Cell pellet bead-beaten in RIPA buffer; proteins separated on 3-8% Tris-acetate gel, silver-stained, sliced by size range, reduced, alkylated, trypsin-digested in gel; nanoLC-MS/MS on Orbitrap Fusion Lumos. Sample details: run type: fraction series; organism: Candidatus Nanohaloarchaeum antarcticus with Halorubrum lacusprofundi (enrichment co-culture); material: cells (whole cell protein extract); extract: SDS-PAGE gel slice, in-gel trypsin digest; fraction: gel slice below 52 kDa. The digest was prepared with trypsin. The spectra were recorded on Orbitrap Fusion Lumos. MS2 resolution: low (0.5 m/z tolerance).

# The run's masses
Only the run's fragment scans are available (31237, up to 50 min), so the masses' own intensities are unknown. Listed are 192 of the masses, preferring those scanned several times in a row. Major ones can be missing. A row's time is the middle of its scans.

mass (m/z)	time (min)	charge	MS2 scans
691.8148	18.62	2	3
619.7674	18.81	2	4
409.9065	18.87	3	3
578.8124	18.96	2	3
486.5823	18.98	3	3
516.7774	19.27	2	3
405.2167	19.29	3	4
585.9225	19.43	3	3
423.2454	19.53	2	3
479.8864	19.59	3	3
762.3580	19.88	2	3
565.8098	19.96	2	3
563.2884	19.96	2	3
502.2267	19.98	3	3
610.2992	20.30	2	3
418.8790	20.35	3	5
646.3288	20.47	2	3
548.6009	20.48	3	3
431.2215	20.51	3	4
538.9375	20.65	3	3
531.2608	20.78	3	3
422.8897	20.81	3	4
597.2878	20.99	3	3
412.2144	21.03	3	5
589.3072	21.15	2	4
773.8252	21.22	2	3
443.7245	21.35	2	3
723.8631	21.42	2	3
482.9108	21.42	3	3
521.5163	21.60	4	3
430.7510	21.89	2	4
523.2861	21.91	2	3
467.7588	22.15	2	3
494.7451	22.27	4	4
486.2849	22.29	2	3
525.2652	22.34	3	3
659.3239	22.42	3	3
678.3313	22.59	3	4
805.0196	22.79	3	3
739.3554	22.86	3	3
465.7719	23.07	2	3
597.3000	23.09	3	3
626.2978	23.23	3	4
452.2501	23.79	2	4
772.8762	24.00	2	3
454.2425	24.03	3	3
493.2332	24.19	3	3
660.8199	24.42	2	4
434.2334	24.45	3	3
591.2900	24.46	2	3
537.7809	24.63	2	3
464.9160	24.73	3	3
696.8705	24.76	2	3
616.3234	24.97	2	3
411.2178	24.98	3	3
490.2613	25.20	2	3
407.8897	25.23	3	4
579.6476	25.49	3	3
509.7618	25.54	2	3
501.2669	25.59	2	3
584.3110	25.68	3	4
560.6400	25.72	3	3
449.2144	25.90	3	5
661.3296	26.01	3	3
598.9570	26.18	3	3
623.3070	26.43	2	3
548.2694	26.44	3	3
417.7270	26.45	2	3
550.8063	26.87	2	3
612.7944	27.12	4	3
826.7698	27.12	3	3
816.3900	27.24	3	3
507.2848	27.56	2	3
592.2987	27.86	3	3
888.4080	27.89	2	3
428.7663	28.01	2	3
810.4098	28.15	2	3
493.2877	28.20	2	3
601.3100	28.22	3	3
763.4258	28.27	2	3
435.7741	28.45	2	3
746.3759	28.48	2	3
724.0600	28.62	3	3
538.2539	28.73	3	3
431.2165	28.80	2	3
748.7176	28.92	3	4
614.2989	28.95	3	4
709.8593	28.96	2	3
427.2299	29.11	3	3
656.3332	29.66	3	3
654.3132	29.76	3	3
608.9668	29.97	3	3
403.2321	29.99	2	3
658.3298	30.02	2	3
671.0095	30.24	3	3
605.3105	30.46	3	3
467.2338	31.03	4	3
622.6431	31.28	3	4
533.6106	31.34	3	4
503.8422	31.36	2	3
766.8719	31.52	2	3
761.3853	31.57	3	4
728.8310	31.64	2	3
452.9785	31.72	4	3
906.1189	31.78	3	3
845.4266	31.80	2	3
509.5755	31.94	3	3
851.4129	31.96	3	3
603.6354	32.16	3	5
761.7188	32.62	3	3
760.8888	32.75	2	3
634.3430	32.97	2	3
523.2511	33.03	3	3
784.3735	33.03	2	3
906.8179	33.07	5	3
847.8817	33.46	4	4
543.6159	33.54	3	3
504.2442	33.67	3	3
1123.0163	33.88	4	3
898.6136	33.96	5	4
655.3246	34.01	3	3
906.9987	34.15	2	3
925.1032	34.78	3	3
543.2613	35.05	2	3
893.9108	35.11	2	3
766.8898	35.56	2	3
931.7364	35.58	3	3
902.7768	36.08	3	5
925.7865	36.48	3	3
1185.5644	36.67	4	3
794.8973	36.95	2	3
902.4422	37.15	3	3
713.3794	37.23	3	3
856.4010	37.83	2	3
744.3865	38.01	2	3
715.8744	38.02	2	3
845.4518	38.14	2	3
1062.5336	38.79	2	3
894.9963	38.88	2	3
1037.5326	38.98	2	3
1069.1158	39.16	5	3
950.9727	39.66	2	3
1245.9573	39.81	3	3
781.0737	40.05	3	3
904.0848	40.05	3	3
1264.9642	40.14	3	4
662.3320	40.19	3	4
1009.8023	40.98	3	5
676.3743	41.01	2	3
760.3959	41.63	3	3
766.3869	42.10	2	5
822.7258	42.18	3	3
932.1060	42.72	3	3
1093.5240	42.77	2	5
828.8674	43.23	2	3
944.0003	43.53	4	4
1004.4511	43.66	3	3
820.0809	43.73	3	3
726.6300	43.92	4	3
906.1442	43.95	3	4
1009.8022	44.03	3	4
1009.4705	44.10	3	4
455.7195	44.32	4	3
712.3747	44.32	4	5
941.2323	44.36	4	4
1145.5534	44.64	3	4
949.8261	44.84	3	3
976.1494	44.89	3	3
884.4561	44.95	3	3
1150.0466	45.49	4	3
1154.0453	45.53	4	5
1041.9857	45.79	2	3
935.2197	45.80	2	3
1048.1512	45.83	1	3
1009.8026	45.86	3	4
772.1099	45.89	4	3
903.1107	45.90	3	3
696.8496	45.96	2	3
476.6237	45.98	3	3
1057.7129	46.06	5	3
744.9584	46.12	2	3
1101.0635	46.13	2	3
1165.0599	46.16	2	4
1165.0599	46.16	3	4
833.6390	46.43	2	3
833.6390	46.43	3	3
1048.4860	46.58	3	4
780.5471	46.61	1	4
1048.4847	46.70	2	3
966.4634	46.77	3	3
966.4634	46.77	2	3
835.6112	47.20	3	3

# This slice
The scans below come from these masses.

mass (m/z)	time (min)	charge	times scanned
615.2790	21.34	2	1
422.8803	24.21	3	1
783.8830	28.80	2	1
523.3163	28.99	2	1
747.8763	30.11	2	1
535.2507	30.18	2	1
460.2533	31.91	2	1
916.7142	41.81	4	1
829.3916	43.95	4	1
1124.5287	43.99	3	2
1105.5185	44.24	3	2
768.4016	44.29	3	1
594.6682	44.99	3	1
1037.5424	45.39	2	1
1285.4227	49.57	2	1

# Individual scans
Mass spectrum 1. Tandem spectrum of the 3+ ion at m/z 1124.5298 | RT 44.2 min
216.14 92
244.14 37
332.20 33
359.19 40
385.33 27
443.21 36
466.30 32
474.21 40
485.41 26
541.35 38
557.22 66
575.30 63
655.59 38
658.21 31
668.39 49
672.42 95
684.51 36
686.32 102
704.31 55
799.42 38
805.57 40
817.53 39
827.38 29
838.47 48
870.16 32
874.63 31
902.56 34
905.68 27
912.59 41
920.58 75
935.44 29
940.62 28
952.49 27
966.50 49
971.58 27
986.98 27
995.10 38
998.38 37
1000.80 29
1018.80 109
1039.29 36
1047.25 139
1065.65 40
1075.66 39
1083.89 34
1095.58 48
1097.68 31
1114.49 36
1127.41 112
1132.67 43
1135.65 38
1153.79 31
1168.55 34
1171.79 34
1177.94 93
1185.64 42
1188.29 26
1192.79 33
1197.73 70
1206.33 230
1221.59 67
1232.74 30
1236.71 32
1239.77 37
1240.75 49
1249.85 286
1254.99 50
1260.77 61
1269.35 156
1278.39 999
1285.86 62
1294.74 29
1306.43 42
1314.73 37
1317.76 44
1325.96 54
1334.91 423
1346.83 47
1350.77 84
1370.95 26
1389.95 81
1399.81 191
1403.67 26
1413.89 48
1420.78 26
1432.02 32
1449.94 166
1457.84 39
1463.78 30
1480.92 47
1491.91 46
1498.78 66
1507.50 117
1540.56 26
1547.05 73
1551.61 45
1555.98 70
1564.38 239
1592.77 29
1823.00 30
Fragment assignments: a2 at 216.14, b2 at 244.14, b3 at 359.19, y3-17 at 443.21, b4 at 474.21, b5-18 at 557.22, b5 at 575.30, y5 at 672.42, b6-18 at 686.32, b6 at 704.31, b7-18 at 799.42, y15^2 at 920.58, y17^2 at 1018.80, y18^2 at 1047.25, y19^2 at 1127.41, y20^2 at 1177.94, y21^2 at 1206.33, y10-18 at 1221.59, y10 at 1239.77, y22^2 at 1249.85, y23-18^2 at 1269.35, y23^2 at 1278.39, y24^2 at 1334.91, b25^2 or y11-17 at 1350.77, y26^2 at 1449.94, y12-17 at 1463.78, y12 at 1480.92, y27^2 at 1507.50, y28^2 at 1564.38, y13-17 at 1592.77
Interpretation: (+57.02)-SVDDTEIGSGTC(+57.02)GPVTEELQSAFFDLVERR
Posterior probability: 70%

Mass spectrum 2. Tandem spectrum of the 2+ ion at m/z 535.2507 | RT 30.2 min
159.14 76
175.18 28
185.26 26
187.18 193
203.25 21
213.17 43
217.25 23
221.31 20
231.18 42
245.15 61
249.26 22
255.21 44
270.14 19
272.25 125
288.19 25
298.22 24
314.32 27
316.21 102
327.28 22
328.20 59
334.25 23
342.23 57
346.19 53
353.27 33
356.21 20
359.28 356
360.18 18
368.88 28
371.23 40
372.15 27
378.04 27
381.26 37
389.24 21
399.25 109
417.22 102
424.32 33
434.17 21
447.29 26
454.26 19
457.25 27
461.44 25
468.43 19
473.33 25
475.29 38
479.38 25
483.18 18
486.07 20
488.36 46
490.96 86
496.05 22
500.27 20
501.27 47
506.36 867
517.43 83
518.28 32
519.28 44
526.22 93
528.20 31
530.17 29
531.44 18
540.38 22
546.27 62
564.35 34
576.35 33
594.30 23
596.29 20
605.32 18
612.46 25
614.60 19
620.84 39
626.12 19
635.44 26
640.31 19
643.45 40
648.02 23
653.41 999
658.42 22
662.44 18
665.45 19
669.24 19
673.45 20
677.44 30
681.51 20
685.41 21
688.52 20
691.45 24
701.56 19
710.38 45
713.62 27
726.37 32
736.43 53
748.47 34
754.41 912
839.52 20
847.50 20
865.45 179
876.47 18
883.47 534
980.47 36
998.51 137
Fragment assignments: a2 at 159.14, y1 at 175.18, b2 at 187.18, y2-17 at 255.21, y2 at 272.25, a3 at 288.19, b3-18 at 298.22, b3 at 316.21, y3-17 at 342.23, y3 at 359.28, y3 isotope at 360.18, a4 at 389.24, b4-18 at 399.25, b4 at 417.22, y4-18 at 488.36, y8-18^2 at 490.96, y4 at 506.36, p-18^2 at 526.22, b5-18 at 546.27, b5 at 564.35, y5-18 at 635.44, y5 at 653.41, y6-18 at 736.43, y6 at 754.41, y7-18 at 865.45, y7 at 883.47, y8-18 at 980.47, y8 at 998.51
Interpretation: ADETFFSPR
Posterior probability: 99%

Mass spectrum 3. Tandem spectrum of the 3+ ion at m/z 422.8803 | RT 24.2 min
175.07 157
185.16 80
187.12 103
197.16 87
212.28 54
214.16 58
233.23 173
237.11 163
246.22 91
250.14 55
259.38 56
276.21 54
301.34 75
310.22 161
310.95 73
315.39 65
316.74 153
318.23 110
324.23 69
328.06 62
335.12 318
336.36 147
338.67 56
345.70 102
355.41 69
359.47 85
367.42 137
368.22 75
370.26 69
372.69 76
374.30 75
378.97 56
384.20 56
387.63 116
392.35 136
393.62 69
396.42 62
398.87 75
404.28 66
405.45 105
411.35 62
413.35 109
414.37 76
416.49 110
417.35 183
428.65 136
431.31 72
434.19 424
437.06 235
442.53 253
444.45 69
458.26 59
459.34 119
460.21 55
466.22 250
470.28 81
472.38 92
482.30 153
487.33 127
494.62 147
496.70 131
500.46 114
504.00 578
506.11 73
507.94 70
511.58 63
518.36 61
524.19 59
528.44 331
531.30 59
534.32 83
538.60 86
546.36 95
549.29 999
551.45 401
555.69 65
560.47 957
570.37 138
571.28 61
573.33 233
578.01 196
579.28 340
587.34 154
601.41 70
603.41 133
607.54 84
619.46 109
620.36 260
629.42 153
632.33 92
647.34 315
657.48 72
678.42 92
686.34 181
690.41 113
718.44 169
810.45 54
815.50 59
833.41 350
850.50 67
Fragment assignments: y1 at 175.07, b5^2 at 324.23, y2 at 335.12, y3 at 434.19, y8^2 at 504.00, b4 at 546.36, y4 at 549.29, y9-18^2 at 551.45, y9^2 at 560.47, y5 at 620.36, b5 at 647.34, b6 at 718.44, b7 at 833.41, y7 at 850.50
Interpretation: FLRETADVC(+57.02)R
Posterior probability: 99%

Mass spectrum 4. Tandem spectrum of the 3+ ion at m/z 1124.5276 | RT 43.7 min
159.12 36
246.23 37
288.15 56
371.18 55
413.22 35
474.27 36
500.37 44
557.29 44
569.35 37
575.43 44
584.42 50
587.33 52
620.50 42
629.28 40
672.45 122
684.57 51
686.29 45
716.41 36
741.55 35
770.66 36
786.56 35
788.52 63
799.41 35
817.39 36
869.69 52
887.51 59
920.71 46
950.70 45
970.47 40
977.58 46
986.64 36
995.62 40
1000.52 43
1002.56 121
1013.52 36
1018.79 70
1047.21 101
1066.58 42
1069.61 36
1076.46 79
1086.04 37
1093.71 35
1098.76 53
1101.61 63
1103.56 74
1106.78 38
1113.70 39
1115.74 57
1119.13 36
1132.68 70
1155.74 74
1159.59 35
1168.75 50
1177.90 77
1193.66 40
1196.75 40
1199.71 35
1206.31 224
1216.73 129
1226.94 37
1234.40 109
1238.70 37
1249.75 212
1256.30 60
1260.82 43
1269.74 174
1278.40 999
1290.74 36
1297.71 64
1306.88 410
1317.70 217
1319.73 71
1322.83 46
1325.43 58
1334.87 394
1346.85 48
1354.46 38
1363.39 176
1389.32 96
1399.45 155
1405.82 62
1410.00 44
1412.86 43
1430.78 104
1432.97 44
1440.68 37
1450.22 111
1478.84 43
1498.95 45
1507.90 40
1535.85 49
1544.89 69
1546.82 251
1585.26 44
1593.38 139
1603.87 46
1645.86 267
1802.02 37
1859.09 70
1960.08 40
Fragment assignments: a2 at 159.12, b4 at 474.27, b5-18 at 557.29, y5 at 672.45, b6-18 at 686.29, b7-18 at 799.41, y15^2 at 920.71, b10-18 at 1000.52, y18^2 at 1047.21, y21^2 at 1206.31, y22^2 at 1249.75, y23^2 at 1278.40, y24^2 at 1334.87, y25^2 at 1399.45, y27^2 at 1535.85, y28^2 at 1593.38
Interpretation: SVDD(+57.02)TEIGSGTC(+57.02)GPVTEELQSAFFDLVERR
Posterior probability: 65%
Next best: SVD(+57.02)DTEIGSGTC(+57.02)GPVTEELQSAFFDLVERR (prob. 20%)
Same sequence; the site is what is uncertain.

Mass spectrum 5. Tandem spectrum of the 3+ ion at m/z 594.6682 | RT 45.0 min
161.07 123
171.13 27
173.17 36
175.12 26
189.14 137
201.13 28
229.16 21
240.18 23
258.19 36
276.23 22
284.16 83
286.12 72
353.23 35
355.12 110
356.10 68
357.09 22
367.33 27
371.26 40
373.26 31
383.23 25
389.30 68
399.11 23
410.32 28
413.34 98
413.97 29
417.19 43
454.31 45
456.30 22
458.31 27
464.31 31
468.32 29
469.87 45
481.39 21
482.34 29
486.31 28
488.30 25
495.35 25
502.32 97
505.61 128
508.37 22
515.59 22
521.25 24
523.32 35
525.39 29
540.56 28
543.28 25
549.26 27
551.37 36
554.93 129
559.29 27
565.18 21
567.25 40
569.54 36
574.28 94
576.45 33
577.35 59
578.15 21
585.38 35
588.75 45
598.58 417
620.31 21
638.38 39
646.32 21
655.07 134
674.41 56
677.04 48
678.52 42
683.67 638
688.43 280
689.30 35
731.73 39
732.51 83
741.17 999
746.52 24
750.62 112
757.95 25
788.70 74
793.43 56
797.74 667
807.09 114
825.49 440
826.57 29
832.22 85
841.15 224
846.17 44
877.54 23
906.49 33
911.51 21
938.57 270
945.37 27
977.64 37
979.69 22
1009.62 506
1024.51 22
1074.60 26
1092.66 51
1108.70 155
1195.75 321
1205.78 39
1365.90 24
Fragment assignments: a2 at 161.07, b2-18 at 171.13, y1 at 175.12, b2 at 189.14, y2-18 at 258.19, y2 at 276.23, b3-18 at 284.16, y3-18 at 371.26, y3 at 389.30, y6^2 at 413.34, b4 at 417.19, y4 at 502.32, y8^2 at 505.61, y9^2 at 554.93, y10^2 at 598.58, y11^2 at 655.07, y12^2 at 683.67, y5 at 688.43, y5 isotope at 689.30, y13^2 at 741.17, y14^2 at 797.74, y6 at 825.49, y6 isotope at 826.57, y15-18^2 at 832.22, y15^2 at 841.15, y7 at 938.57, y8 at 1009.62, y9 at 1108.70, y10 at 1195.75, y12 at 1365.90
Interpretation: TSLDGLSVALHWLITR
Posterior probability: 99%

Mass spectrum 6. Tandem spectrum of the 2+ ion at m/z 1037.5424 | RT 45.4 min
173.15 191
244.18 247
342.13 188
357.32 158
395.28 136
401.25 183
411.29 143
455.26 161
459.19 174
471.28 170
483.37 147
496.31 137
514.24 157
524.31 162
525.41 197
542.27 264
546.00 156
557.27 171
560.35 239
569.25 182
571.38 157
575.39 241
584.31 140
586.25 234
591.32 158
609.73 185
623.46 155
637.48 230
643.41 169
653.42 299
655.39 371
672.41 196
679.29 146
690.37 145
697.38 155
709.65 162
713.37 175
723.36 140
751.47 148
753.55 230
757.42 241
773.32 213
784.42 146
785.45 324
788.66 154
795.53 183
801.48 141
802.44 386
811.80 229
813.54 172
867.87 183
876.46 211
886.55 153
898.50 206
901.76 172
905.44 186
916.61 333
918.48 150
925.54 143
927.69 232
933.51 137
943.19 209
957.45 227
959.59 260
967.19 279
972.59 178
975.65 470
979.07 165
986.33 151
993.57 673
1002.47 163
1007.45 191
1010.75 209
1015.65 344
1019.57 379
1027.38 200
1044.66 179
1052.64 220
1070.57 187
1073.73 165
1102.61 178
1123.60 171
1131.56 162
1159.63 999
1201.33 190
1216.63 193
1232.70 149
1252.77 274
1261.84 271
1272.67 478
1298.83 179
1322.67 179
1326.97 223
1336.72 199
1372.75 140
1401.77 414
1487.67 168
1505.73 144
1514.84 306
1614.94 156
Fragment assignments: a2 at 173.15, y2 at 244.18, y3 at 357.32, b4 at 459.19, y4-17 at 471.28, b5-18 at 542.27, b5 at 560.35, y5 at 575.39, b6-18 at 655.39, b7-18 at 784.42, y7 at 801.48, b7 at 802.44, y8-18 or b8-17 at 898.50, y8 at 916.61, b9 at 972.59, y9 at 1102.61, y10 at 1159.63, y11 at 1272.67, y12 at 1401.77, y13 at 1514.84
Interpretation: SIEETLEIGWDLLSMLPK
Posterior probability: 99%

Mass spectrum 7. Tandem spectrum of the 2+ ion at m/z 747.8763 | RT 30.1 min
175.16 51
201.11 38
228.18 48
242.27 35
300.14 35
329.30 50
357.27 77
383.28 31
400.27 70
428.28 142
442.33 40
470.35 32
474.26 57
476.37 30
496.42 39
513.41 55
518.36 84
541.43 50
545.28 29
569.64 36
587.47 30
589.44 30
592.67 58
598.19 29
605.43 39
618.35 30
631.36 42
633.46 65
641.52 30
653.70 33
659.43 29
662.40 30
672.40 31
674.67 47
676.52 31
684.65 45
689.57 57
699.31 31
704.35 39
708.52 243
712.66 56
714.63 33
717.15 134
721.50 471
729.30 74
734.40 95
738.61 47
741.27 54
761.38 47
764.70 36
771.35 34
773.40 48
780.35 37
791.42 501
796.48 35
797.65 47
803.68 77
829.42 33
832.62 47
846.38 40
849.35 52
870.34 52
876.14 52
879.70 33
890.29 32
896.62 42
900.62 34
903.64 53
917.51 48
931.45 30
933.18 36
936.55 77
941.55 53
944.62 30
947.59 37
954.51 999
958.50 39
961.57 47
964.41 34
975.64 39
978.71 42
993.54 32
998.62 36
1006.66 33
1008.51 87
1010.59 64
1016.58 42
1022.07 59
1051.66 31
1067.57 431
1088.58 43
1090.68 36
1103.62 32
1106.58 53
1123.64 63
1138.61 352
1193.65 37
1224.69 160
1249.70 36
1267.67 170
Fragment assignments: y1 at 175.16, b3 at 228.18, a4 at 329.30, b4 at 357.27, b5 at 428.28, a6 at 513.41, y4 at 518.36, b6 at 541.43, y5 at 633.46, b7 at 704.35, y6 at 734.40, b8 at 761.38, y7-18 at 773.40, y7 at 791.42, y8-18 at 936.55, y8 at 954.51, y9 at 1067.57, y10 at 1138.61, y11-18 at 1249.70, y11 at 1267.67
Interpretation: AGVEAIYGTDTIER
Posterior probability: 99%

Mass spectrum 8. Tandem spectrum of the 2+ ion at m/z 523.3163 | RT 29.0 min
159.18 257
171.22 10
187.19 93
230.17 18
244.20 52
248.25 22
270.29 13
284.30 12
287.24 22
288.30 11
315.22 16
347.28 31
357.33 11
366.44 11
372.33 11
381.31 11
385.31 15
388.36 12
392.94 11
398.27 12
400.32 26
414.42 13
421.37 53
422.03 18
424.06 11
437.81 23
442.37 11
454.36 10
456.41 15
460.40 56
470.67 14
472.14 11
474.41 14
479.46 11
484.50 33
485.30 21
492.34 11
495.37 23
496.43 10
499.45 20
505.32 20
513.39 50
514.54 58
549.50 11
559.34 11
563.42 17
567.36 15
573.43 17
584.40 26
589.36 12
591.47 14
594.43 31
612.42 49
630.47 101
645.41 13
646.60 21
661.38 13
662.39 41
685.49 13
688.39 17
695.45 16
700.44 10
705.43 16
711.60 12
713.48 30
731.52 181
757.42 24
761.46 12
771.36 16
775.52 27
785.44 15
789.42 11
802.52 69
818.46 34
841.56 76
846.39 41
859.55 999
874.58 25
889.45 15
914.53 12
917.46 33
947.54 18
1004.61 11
Fragment assignments: a2 at 159.18, b2 at 187.19, b3 at 244.20, y2 at 248.25, y3 at 347.28, y4 at 460.40, p-18^2 at 514.54, y6-18 at 612.42, y6 at 630.47, y7-18 at 713.48, y7 at 731.52, y8 at 802.52, y9-18 at 841.56, y9 at 859.55
Interpretation: SVGATGILVTK
Posterior probability: 99%

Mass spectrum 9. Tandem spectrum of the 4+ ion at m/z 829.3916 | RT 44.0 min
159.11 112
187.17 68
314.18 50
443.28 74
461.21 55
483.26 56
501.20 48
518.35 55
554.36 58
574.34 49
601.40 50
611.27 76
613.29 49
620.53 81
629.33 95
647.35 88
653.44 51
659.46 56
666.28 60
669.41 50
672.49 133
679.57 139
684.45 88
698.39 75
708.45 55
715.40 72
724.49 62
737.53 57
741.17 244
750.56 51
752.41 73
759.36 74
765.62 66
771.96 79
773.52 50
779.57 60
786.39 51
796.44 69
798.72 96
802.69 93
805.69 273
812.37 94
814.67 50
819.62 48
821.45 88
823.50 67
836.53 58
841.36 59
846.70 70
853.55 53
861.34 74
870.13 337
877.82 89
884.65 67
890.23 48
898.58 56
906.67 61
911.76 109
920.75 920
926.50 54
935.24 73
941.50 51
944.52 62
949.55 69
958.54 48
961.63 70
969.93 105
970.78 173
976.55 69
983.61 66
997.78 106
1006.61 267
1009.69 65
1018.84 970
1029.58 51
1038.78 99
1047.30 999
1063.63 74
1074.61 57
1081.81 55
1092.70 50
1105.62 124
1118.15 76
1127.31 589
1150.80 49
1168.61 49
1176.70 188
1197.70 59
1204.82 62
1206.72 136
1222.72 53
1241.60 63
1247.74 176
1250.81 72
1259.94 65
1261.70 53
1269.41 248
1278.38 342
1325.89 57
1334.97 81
Fragment assignments: a2 at 159.11, b2 at 187.17, y3-17 at 443.28, b5 at 518.35, y10^2 at 620.53, b6-18 at 629.33, b6 at 647.35, y5 at 672.49, y17^3 at 679.57, y11^2 at 684.45, y12^2 at 741.17, y13^2 at 805.69, y14^2 at 870.13, y15^2 at 920.75, y16^2 at 969.93, y17^2 at 1018.84, b20^2 or y18-17^2 at 1038.78, y18^2 at 1047.30, y8-18 at 1063.63, y19^2 at 1127.31, y23^2 at 1278.38, y24^2 at 1334.97
Interpretation: SVDDTEIGSGTC(+57.02)GPVTEELQSAFFDLVERR
Posterior probability: 99%

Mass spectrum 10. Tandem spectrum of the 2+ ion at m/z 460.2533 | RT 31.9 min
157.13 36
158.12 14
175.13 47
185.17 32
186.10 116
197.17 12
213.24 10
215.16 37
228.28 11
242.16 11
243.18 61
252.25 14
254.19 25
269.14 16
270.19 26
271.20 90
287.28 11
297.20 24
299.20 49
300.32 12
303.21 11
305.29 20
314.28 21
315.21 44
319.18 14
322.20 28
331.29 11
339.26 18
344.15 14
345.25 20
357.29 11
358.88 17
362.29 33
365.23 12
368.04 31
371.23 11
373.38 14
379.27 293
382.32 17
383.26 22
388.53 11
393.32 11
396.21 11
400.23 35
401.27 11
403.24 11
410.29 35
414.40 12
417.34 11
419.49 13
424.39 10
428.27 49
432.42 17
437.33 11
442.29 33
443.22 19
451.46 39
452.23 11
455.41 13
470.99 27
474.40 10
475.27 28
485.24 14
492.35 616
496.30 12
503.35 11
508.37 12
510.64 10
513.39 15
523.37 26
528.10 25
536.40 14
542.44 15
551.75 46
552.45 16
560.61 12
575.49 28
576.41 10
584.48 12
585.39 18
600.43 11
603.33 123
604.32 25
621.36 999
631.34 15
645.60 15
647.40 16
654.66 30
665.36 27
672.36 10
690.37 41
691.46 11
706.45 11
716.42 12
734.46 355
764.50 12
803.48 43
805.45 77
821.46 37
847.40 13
Fragment assignments: y1-18 at 157.13, y1 at 175.13, b3 at 186.10, a4 at 271.20, b4 at 299.20, y2 at 322.20, y3-17 at 362.29, y3 at 379.27, a5 at 400.23, b5-18 at 410.29, b5 at 428.27, y4-17 at 475.27, y4 at 492.35, b6-18 at 523.37, y5-18 at 603.33, y5 at 621.36, y6 at 734.46, y7 at 805.45
Interpretation: GGALEIGFR
Posterior probability: 99%

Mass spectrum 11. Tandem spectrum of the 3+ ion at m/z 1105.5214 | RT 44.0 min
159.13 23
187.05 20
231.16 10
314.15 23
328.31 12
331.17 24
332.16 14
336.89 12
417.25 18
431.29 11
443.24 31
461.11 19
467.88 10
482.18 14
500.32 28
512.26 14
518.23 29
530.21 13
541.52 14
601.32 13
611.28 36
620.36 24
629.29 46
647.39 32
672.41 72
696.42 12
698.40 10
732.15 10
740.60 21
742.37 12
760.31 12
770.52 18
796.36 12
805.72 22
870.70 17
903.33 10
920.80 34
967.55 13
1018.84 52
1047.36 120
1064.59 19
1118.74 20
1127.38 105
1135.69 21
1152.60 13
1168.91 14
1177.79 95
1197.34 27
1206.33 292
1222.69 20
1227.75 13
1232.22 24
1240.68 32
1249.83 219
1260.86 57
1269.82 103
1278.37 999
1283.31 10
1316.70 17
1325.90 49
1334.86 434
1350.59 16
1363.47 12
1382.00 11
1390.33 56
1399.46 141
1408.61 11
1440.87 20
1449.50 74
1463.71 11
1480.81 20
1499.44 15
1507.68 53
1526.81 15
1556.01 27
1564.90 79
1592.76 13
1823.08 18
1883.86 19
Same neutral mass as scan 9, at another charge and at about the same time. Recurring here: scan 9's y10^2, y13^2, y15^2, y17^2, y18^2, y19^2, y23^2 and y24^2.
Fragment assignments: a2 at 159.13, y2-17 at 314.15, y2 at 331.17, y3-17 at 443.24, b5-18 at 500.32, b5 at 518.23, y10^2 at 620.36, b6-18 at 629.29, b6 at 647.39, y5 at 672.41, y13^2 at 805.72, y15^2 at 920.80, y17^2 at 1018.84, y18^2 at 1047.36, y19^2 at 1127.38, y9-17 at 1135.69, y20^2 at 1177.79, y21-18^2 at 1197.34, y21^2 at 1206.33, y22-18^2 at 1240.68, y22^2 at 1249.83, y23^2 at 1278.37, y24-18^2 at 1325.90, y24^2 at 1334.86, y25-18^2 at 1390.33, y25^2 at 1399.46, y26-18^2 at 1440.87, y12 at 1480.81, y27^2 at 1507.68, y28^2 at 1564.90
Interpretation: SVDDTEIGSGTC(+57.02)GPVTEELQSAFFDLVERR
Posterior probability: 99%

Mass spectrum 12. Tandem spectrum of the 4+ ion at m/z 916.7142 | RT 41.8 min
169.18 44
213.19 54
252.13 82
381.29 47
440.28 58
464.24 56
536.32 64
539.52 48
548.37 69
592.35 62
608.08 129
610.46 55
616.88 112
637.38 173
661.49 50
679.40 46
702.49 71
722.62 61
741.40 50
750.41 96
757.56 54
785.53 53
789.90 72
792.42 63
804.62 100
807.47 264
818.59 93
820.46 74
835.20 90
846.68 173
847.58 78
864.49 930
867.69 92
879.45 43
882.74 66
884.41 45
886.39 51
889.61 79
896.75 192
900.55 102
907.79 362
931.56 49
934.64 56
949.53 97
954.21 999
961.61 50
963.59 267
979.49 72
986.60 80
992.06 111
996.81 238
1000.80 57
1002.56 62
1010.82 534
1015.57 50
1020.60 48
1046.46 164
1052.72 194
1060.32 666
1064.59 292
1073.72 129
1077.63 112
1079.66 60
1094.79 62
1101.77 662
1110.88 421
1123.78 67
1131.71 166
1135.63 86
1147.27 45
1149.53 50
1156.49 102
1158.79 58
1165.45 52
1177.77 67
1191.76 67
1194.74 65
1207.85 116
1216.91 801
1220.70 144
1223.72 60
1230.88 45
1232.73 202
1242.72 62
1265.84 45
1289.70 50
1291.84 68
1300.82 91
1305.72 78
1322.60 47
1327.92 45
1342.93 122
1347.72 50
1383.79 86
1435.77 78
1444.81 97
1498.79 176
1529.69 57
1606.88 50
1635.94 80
Fragment assignments: b7^2 at 440.28, y4 at 536.32, y12^2 at 616.88, y5 at 637.38, b5-18 at 661.49, b5 at 679.40, y6 at 750.41, b6 at 792.42, y7 at 807.47, b13^2 at 818.59, y8 at 864.49, b23^3 at 867.69, b15^2 at 896.75, b16^2 at 954.21, y9 at 963.59, y19^2 at 986.60, b17^2 at 1010.82, b18^2 at 1060.32, y10 at 1064.59, a9 at 1079.66, b19-18^2 at 1101.77, b19^2 at 1110.88, y11 at 1135.63, b21-18^2 at 1207.85, b21^2 at 1216.91, b10 at 1220.70, y12 at 1232.73, b23^2 at 1300.82, y13 at 1347.72, b11 at 1383.79, y14 at 1444.81, b12 at 1498.79, b13 at 1635.94
Interpretation: FRVFELSDLIYDHGVDIVTPDPATVGGLTETMR
Posterior probability: 99%

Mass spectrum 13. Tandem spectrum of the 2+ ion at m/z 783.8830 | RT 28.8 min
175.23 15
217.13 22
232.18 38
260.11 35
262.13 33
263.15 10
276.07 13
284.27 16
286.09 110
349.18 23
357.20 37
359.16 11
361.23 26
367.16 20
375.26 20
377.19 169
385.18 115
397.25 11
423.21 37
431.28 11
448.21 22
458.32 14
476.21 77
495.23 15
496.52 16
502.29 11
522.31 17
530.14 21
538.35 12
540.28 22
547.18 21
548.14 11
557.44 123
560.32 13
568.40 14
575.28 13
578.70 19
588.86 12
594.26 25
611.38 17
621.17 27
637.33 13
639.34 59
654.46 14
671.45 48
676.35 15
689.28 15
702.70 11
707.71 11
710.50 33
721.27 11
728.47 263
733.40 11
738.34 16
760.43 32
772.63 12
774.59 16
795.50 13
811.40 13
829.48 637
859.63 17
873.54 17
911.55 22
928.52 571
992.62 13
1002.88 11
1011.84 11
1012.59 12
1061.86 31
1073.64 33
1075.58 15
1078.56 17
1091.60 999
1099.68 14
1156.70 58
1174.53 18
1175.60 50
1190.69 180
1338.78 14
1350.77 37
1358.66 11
Fragment assignments: b2 at 217.13, y2 at 262.13, a3 at 349.18, y3 at 361.23, b3 at 377.19, a4 at 448.21, b4 at 476.21, y5-17 at 540.28, y5 at 557.44, b5-18 at 621.17, b5 at 639.34, y6 at 671.45, y7 at 728.47, y8 at 829.48, y9-17 at 911.55, y9 at 928.52, y10-18 at 1073.64, y10 at 1091.60, y11 at 1190.69, y12 at 1350.77
Interpretation: TDC(+57.02)VYVTGNPVVSR
Posterior probability: 99%

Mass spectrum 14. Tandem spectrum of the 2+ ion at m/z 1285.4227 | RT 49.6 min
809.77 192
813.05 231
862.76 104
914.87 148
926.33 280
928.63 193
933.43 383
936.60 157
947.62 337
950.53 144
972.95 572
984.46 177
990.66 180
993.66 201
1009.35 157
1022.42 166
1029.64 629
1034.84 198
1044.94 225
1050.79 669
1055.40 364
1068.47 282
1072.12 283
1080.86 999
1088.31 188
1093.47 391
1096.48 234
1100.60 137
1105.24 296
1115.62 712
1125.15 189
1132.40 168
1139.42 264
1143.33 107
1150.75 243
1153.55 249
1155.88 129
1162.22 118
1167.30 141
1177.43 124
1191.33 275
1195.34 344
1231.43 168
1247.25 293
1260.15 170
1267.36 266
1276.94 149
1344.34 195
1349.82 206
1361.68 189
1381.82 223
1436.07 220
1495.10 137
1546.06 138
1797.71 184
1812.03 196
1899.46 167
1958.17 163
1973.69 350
Fragment assignments: none
Interpretation: none found

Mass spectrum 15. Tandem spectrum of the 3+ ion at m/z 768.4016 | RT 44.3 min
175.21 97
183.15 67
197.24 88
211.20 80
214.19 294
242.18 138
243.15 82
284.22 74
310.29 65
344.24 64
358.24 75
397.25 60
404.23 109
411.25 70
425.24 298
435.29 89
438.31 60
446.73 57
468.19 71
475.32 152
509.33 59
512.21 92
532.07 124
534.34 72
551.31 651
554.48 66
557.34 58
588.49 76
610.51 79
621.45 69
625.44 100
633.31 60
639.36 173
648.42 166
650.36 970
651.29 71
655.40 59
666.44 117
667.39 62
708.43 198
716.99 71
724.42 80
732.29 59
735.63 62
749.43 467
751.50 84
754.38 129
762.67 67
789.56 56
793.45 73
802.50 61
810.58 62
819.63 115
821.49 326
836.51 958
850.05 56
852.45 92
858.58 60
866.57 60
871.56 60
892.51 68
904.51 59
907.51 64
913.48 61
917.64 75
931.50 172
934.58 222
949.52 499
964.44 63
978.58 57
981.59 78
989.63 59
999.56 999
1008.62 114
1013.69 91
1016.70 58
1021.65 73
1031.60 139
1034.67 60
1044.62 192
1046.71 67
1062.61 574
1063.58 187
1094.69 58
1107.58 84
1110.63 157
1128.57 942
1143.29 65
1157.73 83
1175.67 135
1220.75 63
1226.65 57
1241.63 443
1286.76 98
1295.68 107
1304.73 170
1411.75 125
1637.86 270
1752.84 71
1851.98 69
Fragment assignments: y1 at 175.21, a2 at 214.19, b2 at 242.18, y3 at 404.23, b4-17 at 435.29, b9^2 at 475.32, b10^2 at 532.07, y4 at 551.31, b11^2 at 588.49, y10^2 at 621.45, y5-17 at 633.31, b6-18 at 648.42, y5 at 650.36, y5 isotope at 651.29, b6 at 666.44, b6 isotope at 667.39, y6 at 749.43, y14-18^2 at 810.58, y14^2 at 819.63, y7 at 836.51, b8 at 892.51, y16-18^2 at 917.64, b9-18 at 931.50, b9 at 949.52, y8-18 at 981.59, y8 at 999.56, y18^2 at 1031.60, b10-18 at 1044.62, b10 at 1062.61, b10 isotope at 1063.58, y9-18 at 1110.63, y9 at 1128.57, b11-18 at 1157.73, b11 at 1175.67, y10 at 1241.63, b12-18 at 1286.76, b12 at 1304.73, y12 at 1411.75, y14 at 1637.86, y15 at 1752.84, y16 at 1851.98
Interpretation: QIPIVDPEGLLEYSVVFNDR
Posterior probability: 99%

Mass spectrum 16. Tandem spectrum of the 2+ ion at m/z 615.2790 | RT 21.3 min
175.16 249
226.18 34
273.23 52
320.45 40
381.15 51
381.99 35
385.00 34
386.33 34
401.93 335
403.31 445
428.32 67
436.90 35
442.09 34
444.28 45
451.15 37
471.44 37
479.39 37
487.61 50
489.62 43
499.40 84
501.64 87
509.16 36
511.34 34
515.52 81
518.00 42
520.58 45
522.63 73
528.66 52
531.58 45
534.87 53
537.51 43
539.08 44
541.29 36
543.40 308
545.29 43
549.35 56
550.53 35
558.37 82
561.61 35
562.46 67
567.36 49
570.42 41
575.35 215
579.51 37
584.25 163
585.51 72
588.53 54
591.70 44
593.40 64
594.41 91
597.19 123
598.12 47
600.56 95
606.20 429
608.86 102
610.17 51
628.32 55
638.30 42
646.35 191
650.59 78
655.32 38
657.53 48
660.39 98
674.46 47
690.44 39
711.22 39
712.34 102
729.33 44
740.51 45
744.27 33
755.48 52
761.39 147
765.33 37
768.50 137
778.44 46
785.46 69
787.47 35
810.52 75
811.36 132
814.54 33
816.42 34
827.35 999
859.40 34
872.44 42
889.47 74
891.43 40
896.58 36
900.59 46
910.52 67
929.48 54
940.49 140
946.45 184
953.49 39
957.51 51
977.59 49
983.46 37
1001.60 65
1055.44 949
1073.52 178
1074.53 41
Fragment assignments: y1 at 175.16, y7^2 at 401.93, y3 at 403.31, b5 at 428.32, y5-17 at 558.37, y5 at 575.35, b6 at 584.25, p-18^2 at 606.20, y6-18 at 628.32, b7-17 at 638.30, y6 at 646.35, b7 at 655.32, b8 at 712.34, y7-17 at 785.46, b9 at 827.35, b10 at 940.49, y9-17 at 957.51, b11 at 1055.44
Interpretation: (-17.03)-QGSGDRAGDIDR
Posterior probability: 99%

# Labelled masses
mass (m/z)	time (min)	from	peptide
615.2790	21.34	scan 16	(-17.03)-QGSGDRAGDIDR
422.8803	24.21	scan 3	FLRETADVC(+57.02)R
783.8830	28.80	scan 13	TDC(+57.02)VYVTGNPVVSR
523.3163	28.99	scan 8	SVGATGILVTK
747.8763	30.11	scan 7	AGVEAIYGTDTIER
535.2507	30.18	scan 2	ADETFFSPR
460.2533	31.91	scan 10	GGALEIGFR
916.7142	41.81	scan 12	FRVFELSDLIYDHGVDIVTPDPATVGGLTETMR
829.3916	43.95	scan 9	SVDDTEIGSGTC(+57.02)GPVTEELQSAFFDLVERR
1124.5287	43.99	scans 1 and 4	(+57.02)-SVDDTEIGSGTC(+57.02)GPVTEELQSAFFDLVERR (uncertain)
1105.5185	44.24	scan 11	SVDDTEIGSGTC(+57.02)GPVTEELQSAFFDLVERR
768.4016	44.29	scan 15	QIPIVDPEGLLEYSVVFNDR
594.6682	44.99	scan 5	TSLDGLSVALHWLITR
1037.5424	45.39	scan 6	SIEETLEIGWDLLSMLPK
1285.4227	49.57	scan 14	unknown